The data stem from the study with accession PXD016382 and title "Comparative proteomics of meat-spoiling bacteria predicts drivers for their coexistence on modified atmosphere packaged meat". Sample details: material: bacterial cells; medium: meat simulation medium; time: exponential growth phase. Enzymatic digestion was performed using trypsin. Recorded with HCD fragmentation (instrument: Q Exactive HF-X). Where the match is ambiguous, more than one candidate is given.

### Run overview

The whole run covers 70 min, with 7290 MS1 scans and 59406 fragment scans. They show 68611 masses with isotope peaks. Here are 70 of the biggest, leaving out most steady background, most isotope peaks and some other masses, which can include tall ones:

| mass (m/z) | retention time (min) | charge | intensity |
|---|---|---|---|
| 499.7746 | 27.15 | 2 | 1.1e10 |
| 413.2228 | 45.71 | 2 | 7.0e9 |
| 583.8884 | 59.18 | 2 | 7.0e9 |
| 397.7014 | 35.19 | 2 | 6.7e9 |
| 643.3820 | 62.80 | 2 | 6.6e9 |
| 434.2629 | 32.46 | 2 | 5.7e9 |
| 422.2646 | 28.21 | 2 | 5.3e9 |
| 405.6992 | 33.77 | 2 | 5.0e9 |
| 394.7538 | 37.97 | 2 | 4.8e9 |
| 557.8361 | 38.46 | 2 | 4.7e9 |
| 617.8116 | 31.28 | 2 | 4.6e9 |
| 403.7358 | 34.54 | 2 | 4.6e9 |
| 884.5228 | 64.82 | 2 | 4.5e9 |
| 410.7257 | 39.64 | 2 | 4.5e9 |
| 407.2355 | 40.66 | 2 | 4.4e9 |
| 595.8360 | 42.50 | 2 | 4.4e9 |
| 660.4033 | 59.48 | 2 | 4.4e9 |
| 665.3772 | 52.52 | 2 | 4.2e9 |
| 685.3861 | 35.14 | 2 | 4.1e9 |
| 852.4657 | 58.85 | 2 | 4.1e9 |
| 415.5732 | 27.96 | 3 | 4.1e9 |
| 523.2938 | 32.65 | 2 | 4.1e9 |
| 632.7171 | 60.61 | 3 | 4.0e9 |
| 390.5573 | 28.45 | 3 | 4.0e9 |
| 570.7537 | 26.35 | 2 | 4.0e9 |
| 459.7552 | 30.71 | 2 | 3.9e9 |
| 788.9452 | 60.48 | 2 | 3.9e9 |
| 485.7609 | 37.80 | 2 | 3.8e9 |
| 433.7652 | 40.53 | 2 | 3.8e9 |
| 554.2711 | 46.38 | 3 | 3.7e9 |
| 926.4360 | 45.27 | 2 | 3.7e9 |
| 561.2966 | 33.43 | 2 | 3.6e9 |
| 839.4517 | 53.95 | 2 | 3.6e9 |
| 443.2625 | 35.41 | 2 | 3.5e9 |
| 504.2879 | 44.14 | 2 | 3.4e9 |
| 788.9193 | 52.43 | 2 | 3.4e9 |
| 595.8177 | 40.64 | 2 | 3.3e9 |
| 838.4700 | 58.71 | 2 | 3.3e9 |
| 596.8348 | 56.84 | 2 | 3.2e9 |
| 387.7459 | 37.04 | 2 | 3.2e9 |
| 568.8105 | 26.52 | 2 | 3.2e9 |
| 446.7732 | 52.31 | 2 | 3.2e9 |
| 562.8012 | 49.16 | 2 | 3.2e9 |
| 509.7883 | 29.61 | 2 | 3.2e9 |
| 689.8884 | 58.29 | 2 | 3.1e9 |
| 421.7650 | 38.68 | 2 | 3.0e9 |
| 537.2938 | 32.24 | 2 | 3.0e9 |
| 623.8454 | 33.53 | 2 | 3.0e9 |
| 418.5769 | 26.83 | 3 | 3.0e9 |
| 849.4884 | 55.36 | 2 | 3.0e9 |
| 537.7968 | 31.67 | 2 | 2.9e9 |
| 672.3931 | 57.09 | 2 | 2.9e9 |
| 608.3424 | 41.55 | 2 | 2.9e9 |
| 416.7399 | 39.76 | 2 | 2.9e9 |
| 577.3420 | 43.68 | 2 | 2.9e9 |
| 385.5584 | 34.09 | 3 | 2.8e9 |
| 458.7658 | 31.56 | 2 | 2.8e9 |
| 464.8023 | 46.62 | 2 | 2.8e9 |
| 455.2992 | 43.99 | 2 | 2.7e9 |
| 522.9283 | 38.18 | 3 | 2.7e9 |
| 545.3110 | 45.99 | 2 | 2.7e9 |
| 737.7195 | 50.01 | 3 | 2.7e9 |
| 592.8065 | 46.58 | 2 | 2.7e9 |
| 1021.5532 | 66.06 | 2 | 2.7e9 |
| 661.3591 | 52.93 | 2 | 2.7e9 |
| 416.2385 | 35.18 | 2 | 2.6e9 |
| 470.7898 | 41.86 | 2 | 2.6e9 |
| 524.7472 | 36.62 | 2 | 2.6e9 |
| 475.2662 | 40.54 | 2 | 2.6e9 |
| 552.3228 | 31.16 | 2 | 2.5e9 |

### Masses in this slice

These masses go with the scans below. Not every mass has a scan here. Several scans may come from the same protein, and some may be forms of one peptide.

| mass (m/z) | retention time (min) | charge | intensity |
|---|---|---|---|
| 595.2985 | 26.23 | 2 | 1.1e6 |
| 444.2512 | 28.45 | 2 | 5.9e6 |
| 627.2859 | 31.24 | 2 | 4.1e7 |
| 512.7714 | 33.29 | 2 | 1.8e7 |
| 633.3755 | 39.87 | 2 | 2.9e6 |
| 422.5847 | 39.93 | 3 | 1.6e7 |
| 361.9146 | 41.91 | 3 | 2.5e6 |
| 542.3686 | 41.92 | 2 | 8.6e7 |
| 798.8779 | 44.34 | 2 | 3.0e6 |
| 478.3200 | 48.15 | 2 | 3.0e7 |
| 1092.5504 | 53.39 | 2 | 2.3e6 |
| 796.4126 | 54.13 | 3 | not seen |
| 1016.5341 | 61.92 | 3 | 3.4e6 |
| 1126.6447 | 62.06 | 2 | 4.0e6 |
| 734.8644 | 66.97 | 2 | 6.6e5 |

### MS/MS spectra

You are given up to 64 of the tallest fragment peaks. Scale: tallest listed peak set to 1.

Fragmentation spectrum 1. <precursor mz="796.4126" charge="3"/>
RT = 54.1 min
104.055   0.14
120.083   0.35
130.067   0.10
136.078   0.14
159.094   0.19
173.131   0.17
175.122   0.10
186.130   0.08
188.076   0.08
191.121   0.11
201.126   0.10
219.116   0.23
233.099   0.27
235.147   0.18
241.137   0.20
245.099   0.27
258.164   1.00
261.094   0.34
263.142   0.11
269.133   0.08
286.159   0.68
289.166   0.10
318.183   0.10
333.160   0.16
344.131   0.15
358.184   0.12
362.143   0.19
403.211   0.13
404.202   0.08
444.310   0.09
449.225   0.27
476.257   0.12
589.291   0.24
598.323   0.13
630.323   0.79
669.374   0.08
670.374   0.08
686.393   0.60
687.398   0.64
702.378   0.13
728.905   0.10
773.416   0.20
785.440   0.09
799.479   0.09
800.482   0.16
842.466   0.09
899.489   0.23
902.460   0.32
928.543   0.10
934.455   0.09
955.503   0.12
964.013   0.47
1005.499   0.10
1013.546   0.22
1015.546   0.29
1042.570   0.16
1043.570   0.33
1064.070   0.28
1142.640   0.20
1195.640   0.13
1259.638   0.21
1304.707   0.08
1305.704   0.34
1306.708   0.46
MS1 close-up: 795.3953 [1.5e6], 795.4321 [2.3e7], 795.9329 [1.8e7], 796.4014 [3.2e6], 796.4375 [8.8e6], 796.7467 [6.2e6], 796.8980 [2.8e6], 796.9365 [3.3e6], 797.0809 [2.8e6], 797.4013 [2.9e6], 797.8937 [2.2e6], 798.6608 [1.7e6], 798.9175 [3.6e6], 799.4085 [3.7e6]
Peak identities: [(175.12, "y1"), (444.31, "y3"), (728.91, "y12++"), (785.44, "y13++"), (842.47, "y14++"), (899.49, "y15++"), (964.01, "y16++"), (1013.55, "y17++"), (1064.07, "y18++"), (261.09, "b2"), (362.14, "b3"), (670.37, "y5-H2O"), (955.50, "y16-NH3++"), (344.13, "b3-H2O"), (233.10, "a2"), (104.06, "Imm-M")]
Proposed sequence: METVENNINILVVDDEDRIR
Confidence: 0.90
Lower-ranked matches: nothing close
Source protein: Two-component response regulator (resD, A0A2X0RMS0)
Likely co-fragmented peptide: WVYVDQLPLSANGK (2+), giving b2 286.16, y3 318.18, b3 449.23, y5 476.26, y7 686.39, y8 799.48, y10 1042.57, y12 1304.71

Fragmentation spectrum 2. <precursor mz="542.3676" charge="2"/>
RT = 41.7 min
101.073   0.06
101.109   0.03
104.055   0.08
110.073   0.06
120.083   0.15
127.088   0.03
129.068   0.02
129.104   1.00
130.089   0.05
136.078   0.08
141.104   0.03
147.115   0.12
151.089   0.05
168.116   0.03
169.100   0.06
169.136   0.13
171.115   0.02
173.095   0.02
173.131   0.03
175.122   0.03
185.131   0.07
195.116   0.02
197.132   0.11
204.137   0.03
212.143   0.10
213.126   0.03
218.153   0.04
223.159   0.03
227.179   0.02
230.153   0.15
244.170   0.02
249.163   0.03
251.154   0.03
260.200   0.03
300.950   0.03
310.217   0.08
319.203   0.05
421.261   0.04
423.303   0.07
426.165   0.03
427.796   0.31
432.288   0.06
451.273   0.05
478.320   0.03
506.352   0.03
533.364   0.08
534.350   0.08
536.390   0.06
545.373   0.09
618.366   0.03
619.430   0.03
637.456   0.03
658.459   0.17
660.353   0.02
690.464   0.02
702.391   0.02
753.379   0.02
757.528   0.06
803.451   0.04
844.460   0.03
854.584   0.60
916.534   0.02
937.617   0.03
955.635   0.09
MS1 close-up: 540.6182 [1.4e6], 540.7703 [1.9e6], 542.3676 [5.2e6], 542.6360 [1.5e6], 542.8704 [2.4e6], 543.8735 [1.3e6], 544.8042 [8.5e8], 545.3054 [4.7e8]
Peak identities: [(147.12, "y1"), (218.15, "y2"), (319.20, "y3"), (432.29, "y4"), (545.37, "y5"), (658.46, "y6"), (757.53, "y7"), (854.58, "y8"), (427.80, "y8++"), (955.64, "y9"), (478.32, "y9++"), (230.15, "b2"), (937.62, "b9"), (129.10, "y1-H2O"), (130.09, "y1-NH3"), (212.14, "b2-H2O"), (213.13, "b2-NH3"), (101.11, "a1"), (533.36, "parent-H2O++"), (169.14, "internal-PV-CO"), (173.10, "internal-TA"), (197.13, "internal-PV"), (227.18, "internal-IL"), (310.22, "internal-PVI"), (423.30, "internal-PVIL"), (536.39, "internal-PVILL")]
Proposed sequence: KTPVILLTAK
Confidence: 0.99
Lower-ranked matches: nothing close
Source protein: Two-component response regulator (resD, A0A2X0RMS0)

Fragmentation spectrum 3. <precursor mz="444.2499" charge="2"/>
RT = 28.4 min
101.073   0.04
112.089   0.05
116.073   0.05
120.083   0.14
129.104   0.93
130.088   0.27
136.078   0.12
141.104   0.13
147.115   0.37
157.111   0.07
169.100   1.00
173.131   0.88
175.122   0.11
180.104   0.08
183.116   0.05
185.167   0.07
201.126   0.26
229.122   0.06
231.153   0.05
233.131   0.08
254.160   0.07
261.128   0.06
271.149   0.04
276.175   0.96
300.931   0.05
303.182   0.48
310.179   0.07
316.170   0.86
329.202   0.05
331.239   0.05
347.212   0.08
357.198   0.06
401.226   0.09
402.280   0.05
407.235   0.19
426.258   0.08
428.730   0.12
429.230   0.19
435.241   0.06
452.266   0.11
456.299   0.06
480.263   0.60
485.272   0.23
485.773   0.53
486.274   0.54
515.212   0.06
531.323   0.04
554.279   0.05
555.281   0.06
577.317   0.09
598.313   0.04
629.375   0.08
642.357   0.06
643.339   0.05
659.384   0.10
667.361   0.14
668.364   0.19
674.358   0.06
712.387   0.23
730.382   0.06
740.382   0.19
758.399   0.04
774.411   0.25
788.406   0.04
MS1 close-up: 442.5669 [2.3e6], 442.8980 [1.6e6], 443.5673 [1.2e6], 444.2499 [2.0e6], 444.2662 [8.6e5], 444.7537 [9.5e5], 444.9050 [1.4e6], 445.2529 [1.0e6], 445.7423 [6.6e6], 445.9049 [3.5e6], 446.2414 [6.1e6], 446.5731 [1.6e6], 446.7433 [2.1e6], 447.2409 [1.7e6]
Peak identities: [(147.12, "y1"), (331.24, "y3"), (402.28, "y4"), (531.32, "y5"), (659.38, "y6"), (774.41, "y7"), (229.12, "b2"), (129.10, "y1-H2O"), (130.09, "y1-NH3"), (642.36, "y6-NH3"), (201.13, "a2"), (101.07, "Imm-Q")]
Proposed sequence: IDQEAAIK
Confidence: 0.90
Lower-ranked matches: nothing close
Source protein: NAD(P)-dependent oxidoreductase (BTBSAS_160032, A0A1D2K1K0)

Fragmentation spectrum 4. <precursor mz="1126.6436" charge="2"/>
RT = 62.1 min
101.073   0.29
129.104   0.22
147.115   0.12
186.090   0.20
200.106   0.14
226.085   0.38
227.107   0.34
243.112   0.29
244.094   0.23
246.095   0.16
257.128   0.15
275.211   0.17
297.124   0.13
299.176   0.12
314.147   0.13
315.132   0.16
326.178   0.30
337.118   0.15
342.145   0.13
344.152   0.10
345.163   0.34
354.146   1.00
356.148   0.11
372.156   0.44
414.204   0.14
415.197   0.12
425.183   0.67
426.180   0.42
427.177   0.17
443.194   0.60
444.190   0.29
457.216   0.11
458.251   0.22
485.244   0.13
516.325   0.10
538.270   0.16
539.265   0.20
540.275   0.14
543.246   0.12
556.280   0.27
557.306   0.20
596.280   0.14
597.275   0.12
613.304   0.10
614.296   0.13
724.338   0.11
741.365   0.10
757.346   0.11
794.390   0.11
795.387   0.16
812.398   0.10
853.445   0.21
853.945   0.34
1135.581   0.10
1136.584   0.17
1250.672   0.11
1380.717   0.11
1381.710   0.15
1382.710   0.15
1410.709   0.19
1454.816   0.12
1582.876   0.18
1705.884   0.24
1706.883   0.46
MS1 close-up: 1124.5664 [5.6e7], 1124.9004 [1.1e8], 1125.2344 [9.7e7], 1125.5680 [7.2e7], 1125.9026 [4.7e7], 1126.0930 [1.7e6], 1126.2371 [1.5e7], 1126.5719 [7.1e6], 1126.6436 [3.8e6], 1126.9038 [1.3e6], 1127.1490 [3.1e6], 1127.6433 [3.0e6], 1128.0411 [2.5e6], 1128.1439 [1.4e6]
Peak identities: [(147.12, "y1"), (516.33, "y5"), (1454.82, "y14"), (1582.88, "y16"), (246.10, "b2"), (345.16, "b3"), (458.25, "b4"), (129.10, "y1-H2O"), (1250.67, "b13-H2O"), (101.07, "Imm-Q")]
Proposed sequence: MNVLVIGAN(deam)GQIGQQLVANIAK
Confidence: 0.65
Lower-ranked matches: nothing close
Source protein: NAD(P)-dependent oxidoreductase (BTBSAS_160032, A0A1D2K1K0), if the peptide is right

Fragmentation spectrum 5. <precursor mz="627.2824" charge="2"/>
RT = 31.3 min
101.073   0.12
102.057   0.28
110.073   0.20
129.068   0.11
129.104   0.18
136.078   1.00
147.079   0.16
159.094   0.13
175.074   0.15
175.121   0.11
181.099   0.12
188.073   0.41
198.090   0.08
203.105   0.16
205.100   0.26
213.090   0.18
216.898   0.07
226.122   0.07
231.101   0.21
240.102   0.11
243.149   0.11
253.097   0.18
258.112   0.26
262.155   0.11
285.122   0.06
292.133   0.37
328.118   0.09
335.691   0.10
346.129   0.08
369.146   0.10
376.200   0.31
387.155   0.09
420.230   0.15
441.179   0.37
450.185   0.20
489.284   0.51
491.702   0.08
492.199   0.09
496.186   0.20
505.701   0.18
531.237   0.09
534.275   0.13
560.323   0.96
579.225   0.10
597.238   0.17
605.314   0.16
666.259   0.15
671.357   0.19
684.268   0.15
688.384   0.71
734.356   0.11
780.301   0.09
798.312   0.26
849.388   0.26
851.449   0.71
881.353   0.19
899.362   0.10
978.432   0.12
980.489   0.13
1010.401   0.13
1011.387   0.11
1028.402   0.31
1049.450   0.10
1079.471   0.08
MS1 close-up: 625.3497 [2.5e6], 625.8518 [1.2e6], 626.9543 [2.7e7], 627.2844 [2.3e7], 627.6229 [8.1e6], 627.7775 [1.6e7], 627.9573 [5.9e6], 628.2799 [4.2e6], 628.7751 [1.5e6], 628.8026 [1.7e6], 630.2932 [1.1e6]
Peak identities: [(205.10, "y1"), (292.13, "y2"), (420.23, "y3"), (534.28, "y4"), (605.31, "y5"), (734.36, "y6"), (849.39, "y7"), (978.43, "y8"), (1079.47, "y9"), (175.07, "b2"), (1049.45, "b10"), (531.24, "y9-H2O++"), (258.11, "b3-H2O"), (387.16, "b4-H2O"), (147.08, "a2"), (102.06, "Imm-E"), (159.09, "Imm-W")]
Proposed sequence: SSTEDEANKSW
Confidence: 0.90
Lower-ranked matches: nothing close
Source protein: PspC domain-containing protein (BTBSAS_70087, A0A1D2LSX8)

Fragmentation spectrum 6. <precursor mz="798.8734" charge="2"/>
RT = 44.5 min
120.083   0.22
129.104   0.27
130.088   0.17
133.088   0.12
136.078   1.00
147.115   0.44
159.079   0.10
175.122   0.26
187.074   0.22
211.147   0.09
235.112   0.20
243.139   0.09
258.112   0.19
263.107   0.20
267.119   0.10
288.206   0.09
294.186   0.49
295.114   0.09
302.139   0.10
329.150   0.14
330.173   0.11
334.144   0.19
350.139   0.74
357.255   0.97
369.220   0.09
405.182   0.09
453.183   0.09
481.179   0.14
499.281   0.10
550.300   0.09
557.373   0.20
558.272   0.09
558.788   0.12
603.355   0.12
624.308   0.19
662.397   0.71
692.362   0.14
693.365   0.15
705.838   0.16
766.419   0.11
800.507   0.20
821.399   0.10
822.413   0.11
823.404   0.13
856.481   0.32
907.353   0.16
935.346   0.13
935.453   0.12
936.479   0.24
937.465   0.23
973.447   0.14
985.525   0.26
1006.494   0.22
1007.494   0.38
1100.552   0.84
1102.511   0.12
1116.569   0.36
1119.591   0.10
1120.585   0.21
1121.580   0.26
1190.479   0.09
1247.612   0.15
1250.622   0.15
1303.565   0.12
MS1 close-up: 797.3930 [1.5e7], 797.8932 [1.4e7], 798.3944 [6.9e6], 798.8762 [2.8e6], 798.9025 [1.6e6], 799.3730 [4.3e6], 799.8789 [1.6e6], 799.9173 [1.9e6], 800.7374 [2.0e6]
Peak identities: [(147.12, "y1"), (294.19, "y2"), (662.40, "y6"), (856.48, "y8"), (985.53, "y9"), (1116.57, "y10"), (558.79, "y10++"), (1247.61, "y11"), (624.31, "y11++"), (705.84, "y12++"), (187.07, "b2"), (350.14, "b3"), (481.18, "b4"), (935.35, "b8"), (1190.48, "b11"), (1303.57, "b12"), (129.10, "y1-H2O"), (130.09, "y1-NH3"), (159.08, "a2"), (907.35, "a8"), (267.12, "internal-YM-CO"), (295.11, "internal-YM"), (369.22, "internal-PSAI"), (120.08, "Imm-F"), (136.08, "Imm-Y")]
Proposed sequence: GEYMMEGHPSAIFK
Confidence: 0.99
Lower-ranked matches: nothing close
Source protein: Energizing coupling factor of ABC influx transporter (ATP-binding protein) (ecfA, A0A1D2KUQ9)

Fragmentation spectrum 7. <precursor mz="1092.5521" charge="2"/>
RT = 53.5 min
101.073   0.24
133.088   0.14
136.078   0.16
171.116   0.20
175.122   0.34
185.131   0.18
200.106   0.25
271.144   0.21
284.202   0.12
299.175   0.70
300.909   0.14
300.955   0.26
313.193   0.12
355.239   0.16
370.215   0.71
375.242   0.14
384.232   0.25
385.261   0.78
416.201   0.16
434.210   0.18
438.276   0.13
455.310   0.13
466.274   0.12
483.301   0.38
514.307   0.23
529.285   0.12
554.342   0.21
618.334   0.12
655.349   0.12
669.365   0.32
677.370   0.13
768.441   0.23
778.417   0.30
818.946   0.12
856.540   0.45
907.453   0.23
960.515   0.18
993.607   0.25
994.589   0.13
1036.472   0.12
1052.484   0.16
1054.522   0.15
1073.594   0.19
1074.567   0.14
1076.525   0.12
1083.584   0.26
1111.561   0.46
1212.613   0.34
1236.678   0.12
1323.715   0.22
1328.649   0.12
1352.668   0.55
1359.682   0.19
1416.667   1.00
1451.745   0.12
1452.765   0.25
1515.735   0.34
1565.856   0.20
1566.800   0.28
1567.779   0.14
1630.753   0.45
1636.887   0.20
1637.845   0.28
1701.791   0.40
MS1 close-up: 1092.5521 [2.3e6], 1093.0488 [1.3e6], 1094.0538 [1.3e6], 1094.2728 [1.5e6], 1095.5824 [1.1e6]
Peak identities: [(175.12, "y1"), (385.26, "y3"), (514.31, "y4"), (677.37, "y5"), (778.42, "y6"), (907.45, "y7"), (1054.52, "y8"), (1111.56, "y9"), (1212.61, "y10"), (1416.67, "y12"), (1515.74, "y13"), (1630.75, "y14"), (1701.79, "y15"), (171.12, "b2"), (299.18, "b3"), (370.22, "b4"), (483.30, "b5"), (554.34, "b6"), (669.37, "b7"), (768.44, "b8"), (1352.67, "y12-CH4SO"), (1451.75, "y13-CH4SO"), (466.27, "b5-NH3"), (185.13, "internal-AL"), (200.11, "internal-AQ"), (271.14, "internal-AQA"), (313.19, "internal-QAL"), (384.23, "internal-AQAL"), (101.07, "Imm-Q"), (136.08, "Imm-Y")]
Proposed sequence: VAQALADVGM(ox)TGFETYEPIR
Confidence: 0.99
Lower-ranked matches: nothing close
Source protein: Energizing coupling factor of ABC influx transporter (ATP-binding protein) (ecfA, A0A1D2KUQ9)

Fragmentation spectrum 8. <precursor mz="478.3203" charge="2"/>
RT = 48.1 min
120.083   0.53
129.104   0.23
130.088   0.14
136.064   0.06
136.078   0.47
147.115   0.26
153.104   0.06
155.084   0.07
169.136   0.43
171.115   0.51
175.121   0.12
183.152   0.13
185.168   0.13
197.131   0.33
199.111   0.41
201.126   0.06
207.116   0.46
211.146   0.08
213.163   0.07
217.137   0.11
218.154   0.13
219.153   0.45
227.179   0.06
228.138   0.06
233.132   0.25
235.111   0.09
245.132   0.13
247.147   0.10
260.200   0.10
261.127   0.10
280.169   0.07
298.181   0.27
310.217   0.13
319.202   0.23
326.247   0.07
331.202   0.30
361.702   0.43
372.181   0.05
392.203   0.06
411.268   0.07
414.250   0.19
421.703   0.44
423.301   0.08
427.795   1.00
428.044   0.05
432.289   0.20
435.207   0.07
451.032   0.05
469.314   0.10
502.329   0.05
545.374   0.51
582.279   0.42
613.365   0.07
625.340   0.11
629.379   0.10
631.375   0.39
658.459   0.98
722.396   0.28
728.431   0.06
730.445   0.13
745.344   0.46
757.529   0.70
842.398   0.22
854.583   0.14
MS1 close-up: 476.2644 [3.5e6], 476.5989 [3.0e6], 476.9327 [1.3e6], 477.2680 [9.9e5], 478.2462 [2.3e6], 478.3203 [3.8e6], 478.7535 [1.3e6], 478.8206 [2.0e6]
Compared with scan 2, the neutral mass is about 128.09 Da lighter. Recurring here: scan 2's y2, y3, y4, y5, y6, y7, y8 and y8++.
Peak identities: [(147.12, "y1"), (218.15, "y2"), (319.20, "y3"), (432.29, "y4"), (545.37, "y5"), (658.46, "y6"), (757.53, "y7"), (854.58, "y8"), (427.80, "y8++"), (199.11, "b2"), (298.18, "b3"), (411.27, "b4"), (129.10, "y1-H2O"), (130.09, "y1-NH3"), (201.13, "y2-NH3"), (280.17, "b3-H2O"), (171.12, "a2"), (469.31, "parent-H2O++"), (310.22, "internal-PVI"), (326.25, "internal-VIL"), (423.30, "internal-PVIL")]
Proposed sequence: TPVILLTAK
Confidence: 0.99
Lower-ranked matches: nothing close
Source protein: Two-component response regulator (resD, A0A2X0RMS0)
Likely co-fragmented peptide: LPYFMER (2+), giving y1 175.12, b2 211.15, y3 435.21, y4 582.28, y5 745.34, y6 842.40

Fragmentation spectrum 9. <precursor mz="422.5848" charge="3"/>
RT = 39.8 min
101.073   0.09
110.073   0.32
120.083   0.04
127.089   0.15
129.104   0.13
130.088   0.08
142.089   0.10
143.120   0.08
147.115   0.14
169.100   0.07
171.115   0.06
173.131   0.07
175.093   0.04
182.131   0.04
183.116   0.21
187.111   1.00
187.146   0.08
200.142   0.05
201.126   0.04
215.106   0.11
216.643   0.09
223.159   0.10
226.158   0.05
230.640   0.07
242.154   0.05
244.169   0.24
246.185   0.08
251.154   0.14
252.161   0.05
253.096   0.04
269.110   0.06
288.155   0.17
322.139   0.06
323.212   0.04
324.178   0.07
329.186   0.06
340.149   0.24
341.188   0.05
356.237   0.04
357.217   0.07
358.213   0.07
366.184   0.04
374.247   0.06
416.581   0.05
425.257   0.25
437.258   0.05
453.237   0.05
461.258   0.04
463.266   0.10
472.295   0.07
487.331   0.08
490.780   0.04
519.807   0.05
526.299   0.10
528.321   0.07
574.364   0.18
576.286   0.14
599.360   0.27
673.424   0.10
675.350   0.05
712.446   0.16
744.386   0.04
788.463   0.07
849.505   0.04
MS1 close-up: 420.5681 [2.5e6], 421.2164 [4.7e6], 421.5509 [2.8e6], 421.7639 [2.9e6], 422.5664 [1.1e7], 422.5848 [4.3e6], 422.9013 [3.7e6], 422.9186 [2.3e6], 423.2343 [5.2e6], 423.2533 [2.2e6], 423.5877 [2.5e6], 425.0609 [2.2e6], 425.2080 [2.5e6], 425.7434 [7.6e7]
Peak identities: [(147.12, "y1"), (246.19, "y2"), (374.25, "y3"), (487.33, "y4"), (244.17, "y4++"), (574.36, "y5"), (788.46, "y7"), (463.27, "y8++"), (519.81, "y9++"), (129.10, "y1-H2O"), (130.09, "y1-NH3"), (356.24, "y3-H2O"), (357.22, "y3-NH3"), (323.21, "b3-H2O"), (461.26, "b4-NH3"), (230.64, "b4-H2O++"), (576.29, "b5-NH3"), (288.16, "b5-H2O++"), (675.35, "b6-NH3"), (101.07, "a1"), (200.14, "a2"), (416.58, "parent-H2O+++"), (329.19, "internal-SLQ"), (366.18, "internal-LHD"), (110.07, "Imm-H")]
Proposed sequence: QVLHDVSLQVK
Confidence: 0.99
Lower-ranked matches: nothing close
Source protein: Energizing coupling factor of ABC influx transporter (ATP-binding protein) (ecfA, A0A1D2KUQ9)
Likely co-fragmented peptide: DVAMHIAAVNPK (3+), giving b2 215.11, y3 358.21, y5 528.32, y6 599.36, y7 712.45, y8 849.51

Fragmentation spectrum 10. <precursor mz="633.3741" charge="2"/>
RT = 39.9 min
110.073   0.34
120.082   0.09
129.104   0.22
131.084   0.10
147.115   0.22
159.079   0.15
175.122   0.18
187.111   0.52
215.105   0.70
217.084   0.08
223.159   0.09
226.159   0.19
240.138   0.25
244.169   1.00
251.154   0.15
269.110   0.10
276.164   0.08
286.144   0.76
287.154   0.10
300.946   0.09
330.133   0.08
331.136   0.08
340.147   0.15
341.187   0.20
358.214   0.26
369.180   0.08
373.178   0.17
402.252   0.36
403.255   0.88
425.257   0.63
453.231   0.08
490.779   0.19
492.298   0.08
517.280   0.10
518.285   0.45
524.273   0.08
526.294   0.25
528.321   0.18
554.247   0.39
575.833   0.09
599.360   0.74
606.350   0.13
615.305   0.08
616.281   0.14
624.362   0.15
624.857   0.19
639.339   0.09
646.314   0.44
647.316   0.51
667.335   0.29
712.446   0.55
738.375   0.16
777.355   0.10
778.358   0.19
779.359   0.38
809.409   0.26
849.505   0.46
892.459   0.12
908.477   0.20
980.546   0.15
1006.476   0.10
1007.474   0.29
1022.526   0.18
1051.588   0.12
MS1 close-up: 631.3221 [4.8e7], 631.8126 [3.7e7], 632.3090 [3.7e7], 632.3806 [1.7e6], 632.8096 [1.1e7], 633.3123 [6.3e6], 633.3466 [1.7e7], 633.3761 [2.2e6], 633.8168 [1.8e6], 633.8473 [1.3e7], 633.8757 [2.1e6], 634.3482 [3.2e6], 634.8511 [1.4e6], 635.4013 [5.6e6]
Peak identities: [(147.12, "y1"), (908.48, "y8-NH3"), (624.36, "parent-H2O++"), (624.86, "parent-NH3++"), (110.07, "Imm-H")]
Proposed sequence: QVLHDVSLQVK
Confidence: 0.60
Lower-ranked matches: nothing close
Source protein: Energizing coupling factor of ABC influx transporter (ATP-binding protein) (ecfA, A0A1D2KUQ9), if the peptide is right

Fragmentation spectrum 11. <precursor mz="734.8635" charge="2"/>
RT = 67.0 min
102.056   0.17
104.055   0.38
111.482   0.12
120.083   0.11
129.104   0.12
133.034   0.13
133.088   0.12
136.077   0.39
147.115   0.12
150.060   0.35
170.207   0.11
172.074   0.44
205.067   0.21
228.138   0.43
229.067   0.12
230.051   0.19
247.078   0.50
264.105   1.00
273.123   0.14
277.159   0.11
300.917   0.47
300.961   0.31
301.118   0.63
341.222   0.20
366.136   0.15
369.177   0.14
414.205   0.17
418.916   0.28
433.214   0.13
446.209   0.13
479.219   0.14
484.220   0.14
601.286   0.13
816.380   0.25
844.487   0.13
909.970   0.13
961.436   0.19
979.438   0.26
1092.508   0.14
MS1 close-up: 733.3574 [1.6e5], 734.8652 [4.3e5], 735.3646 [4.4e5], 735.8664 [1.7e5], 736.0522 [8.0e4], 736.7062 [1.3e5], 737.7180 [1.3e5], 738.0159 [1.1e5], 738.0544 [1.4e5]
Peak identities: [(150.06, "y1"), (264.11, "y2"), (172.07, "b2"), (301.12, "b3"), (414.21, "b4"), (816.38, "b8"), (979.44, "b9"), (247.08, "y2-NH3"), (961.44, "b9-H2O"), (273.12, "a3"), (228.14, "internal-LN"), (277.16, "internal-YL"), (341.22, "internal-LLN"), (366.14, "internal-SDY"), (479.22, "internal-LSDY"), (102.06, "Imm-E"), (104.06, "Imm-M"), (136.08, "Imm-Y")]
Proposed sequence: NGELSLSDYLLNM
Confidence: 0.98
Lower-ranked matches: nothing close
Source protein: NAD(P)-dependent oxidoreductase (BTBSAS_160032, A0A1D2K1K0)

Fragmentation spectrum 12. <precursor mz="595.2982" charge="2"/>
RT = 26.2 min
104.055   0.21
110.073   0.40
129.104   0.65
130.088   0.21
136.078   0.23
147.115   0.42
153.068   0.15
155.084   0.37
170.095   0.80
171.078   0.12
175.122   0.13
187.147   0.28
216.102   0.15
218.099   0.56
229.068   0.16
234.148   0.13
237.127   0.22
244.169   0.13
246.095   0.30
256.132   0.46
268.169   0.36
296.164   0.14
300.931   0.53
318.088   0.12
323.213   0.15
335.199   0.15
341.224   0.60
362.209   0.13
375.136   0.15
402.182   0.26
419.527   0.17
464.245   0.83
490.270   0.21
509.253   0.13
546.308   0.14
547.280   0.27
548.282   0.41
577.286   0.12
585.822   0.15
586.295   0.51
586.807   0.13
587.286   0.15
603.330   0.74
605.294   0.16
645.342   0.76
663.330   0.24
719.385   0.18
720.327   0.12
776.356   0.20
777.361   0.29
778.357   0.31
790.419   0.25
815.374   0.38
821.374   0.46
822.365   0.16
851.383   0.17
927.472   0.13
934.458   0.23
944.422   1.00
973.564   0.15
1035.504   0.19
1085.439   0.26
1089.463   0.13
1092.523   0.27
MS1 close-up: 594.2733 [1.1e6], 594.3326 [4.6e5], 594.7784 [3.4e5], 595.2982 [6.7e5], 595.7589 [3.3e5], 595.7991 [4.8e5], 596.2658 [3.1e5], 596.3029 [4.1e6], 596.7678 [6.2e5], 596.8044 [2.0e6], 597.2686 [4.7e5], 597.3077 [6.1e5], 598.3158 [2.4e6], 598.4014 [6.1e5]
Peak identities: [(147.12, "y1"), (362.21, "y3"), (490.27, "y5"), (605.29, "y6"), (720.33, "y7"), (821.37, "y8"), (934.46, "y9"), (1035.50, "y10"), (1092.52, "y11"), (155.08, "b2"), (256.13, "b3"), (129.10, "y1-H2O"), (130.09, "y1-NH3"), (587.29, "y6-H2O"), (402.18, "y8-H2O++"), (509.25, "y10-H2O++"), (586.30, "parent-H2O++")]
Proposed sequence: PGTLTDDGATNK
Confidence: 0.99
Lower-ranked matches: nothing close
Source protein: NAD(P)-dependent oxidoreductase (BTBSAS_160032, A0A1D2K1K0)

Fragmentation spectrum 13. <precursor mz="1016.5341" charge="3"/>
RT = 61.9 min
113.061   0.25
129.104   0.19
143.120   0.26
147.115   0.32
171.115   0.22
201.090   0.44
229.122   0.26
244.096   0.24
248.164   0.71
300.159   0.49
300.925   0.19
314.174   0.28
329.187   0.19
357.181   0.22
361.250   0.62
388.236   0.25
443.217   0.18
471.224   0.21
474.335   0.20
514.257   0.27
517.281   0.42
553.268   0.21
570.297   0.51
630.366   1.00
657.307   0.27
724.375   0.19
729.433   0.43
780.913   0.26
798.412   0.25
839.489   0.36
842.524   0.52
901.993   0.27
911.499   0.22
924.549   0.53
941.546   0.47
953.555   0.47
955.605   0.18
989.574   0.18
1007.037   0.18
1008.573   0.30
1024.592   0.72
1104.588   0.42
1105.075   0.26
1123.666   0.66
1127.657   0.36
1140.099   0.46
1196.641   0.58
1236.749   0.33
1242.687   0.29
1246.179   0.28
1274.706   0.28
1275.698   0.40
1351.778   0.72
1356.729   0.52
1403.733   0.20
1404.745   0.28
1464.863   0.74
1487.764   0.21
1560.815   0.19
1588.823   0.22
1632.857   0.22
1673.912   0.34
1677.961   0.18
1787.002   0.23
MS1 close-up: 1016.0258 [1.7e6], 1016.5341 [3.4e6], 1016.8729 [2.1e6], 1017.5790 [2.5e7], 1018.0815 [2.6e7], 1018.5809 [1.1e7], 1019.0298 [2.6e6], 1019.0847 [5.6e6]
Peak identities: [(147.12, "y1"), (1104.59, "y21++"), (1140.10, "y22++"), (1196.64, "y23++"), (1246.18, "y24++"), (1403.73, "y27++"), (171.12, "b2"), (357.18, "b4"), (129.10, "y1-H2O"), (143.12, "a2"), (329.19, "a4")]
Proposed sequence: GIADQ(deam)AVLASDLAYTIVRPGTLTDDGATNK
Confidence: 0.75
Lower-ranked matches: GIADQAVLASDLAYTIVRPGTLTDDGATNK picked at isotope +1, 0.10
Source protein: NAD(P)-dependent oxidoreductase (BTBSAS_160032, A0A1D2K1K0)

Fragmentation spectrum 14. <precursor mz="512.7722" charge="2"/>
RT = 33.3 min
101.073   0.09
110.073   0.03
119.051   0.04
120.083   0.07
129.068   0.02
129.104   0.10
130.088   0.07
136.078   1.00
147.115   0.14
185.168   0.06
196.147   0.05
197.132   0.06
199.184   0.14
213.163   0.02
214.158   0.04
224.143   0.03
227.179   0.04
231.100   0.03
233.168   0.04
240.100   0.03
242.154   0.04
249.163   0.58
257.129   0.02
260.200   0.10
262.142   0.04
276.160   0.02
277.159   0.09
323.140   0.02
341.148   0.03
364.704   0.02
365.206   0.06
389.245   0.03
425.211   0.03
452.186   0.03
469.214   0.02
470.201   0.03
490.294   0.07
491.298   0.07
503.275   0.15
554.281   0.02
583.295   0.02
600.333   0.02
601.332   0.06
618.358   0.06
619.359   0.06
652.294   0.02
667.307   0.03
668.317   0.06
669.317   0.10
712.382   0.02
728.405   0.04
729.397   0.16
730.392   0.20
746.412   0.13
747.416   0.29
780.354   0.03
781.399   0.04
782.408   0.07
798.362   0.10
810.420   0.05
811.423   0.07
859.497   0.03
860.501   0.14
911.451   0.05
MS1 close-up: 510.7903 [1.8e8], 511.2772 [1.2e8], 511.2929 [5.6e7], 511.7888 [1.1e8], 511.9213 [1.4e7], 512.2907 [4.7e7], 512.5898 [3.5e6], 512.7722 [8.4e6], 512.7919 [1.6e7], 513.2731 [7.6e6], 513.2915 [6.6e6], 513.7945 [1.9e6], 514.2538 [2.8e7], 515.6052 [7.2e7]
Peak identities: [(147.12, "y1"), (276.16, "y2"), (669.32, "y5"), (798.36, "y6"), (911.45, "y7"), (227.18, "b2"), (129.10, "y1-H2O"), (130.09, "y1-NH3"), (652.29, "y5-NH3"), (780.35, "y6-H2O"), (199.18, "a2"), (136.08, "Imm-Y")]
Proposed sequence: ILETYEEK
Confidence: 0.85
Lower-ranked matches: nothing close
Source protein: UPF0122 protein BTBSAS_80082 (ylxM, A0A1D2K7J0)

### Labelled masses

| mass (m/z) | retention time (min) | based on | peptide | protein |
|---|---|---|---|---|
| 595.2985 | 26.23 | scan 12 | PGTLTDDGATNK | NAD(P)-dependent oxidoreductase (A0A1D2K1K0) |
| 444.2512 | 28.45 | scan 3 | IDQEAAIK | NAD(P)-dependent oxidoreductase (A0A1D2K1K0) |
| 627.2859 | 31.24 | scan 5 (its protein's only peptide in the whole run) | SSTEDEANKSW | PspC domain-containing protein (A0A1D2LSX8) (rests on one peptide) |
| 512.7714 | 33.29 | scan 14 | ILETYEEK | ylxM |
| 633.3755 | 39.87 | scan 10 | QVLHDVSLQVK (uncertain) | ecfA, if the peptide is right |
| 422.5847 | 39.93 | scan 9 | QVLHDVSLQVK | ecfA |
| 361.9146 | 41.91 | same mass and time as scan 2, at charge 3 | KTPVILLTAK | resD |
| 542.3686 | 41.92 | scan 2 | KTPVILLTAK | resD |
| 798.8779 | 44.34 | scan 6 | GEYMMEGHPSAIFK | ecfA |
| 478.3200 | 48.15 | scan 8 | TPVILLTAK | resD |
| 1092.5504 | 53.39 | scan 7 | VAQALADVGM(ox)TGFETYEPIR | ecfA |
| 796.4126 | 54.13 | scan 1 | METVENNINILVVDDEDRIR | resD |
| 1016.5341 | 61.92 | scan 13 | GIADQ(deam)AVLASDLAYTIVRPGTLTDDGATNK (uncertain) | NAD(P)-dependent oxidoreductase (A0A1D2K1K0) |
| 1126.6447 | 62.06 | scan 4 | MNVLVIGAN(deam)GQIGQQLVANIAK (uncertain) | NAD(P)-dependent oxidoreductase (A0A1D2K1K0), if the peptide is right |
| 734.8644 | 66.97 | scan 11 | NGELSLSDYLLNM | NAD(P)-dependent oxidoreductase (A0A1D2K1K0) |

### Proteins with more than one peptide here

- Scans 1, 2 and 8: 3 peptides of Two-component response regulator (resD, A0A2X0RMS0). These scans cover residues 1-20 and 78-87 of its 240 residues.
- Scans 3, 11, 12 and 13: 4 peptides of NAD(P)-dependent oxidoreductase (BTBSAS_160032, A0A1D2K1K0). These scans cover residues 85-92, 131-160 and 199-211 of its 211 residues. Scan 4 may belong here too.
- Scans 6, 7 and 9: 3 peptides of Energizing coupling factor of ABC influx transporter (ATP-binding protein) (ecfA, A0A1D2KUQ9). These scans cover residues 23-33, 123-142 and 218-231 of its 281 residues. Scan 10 may belong here too.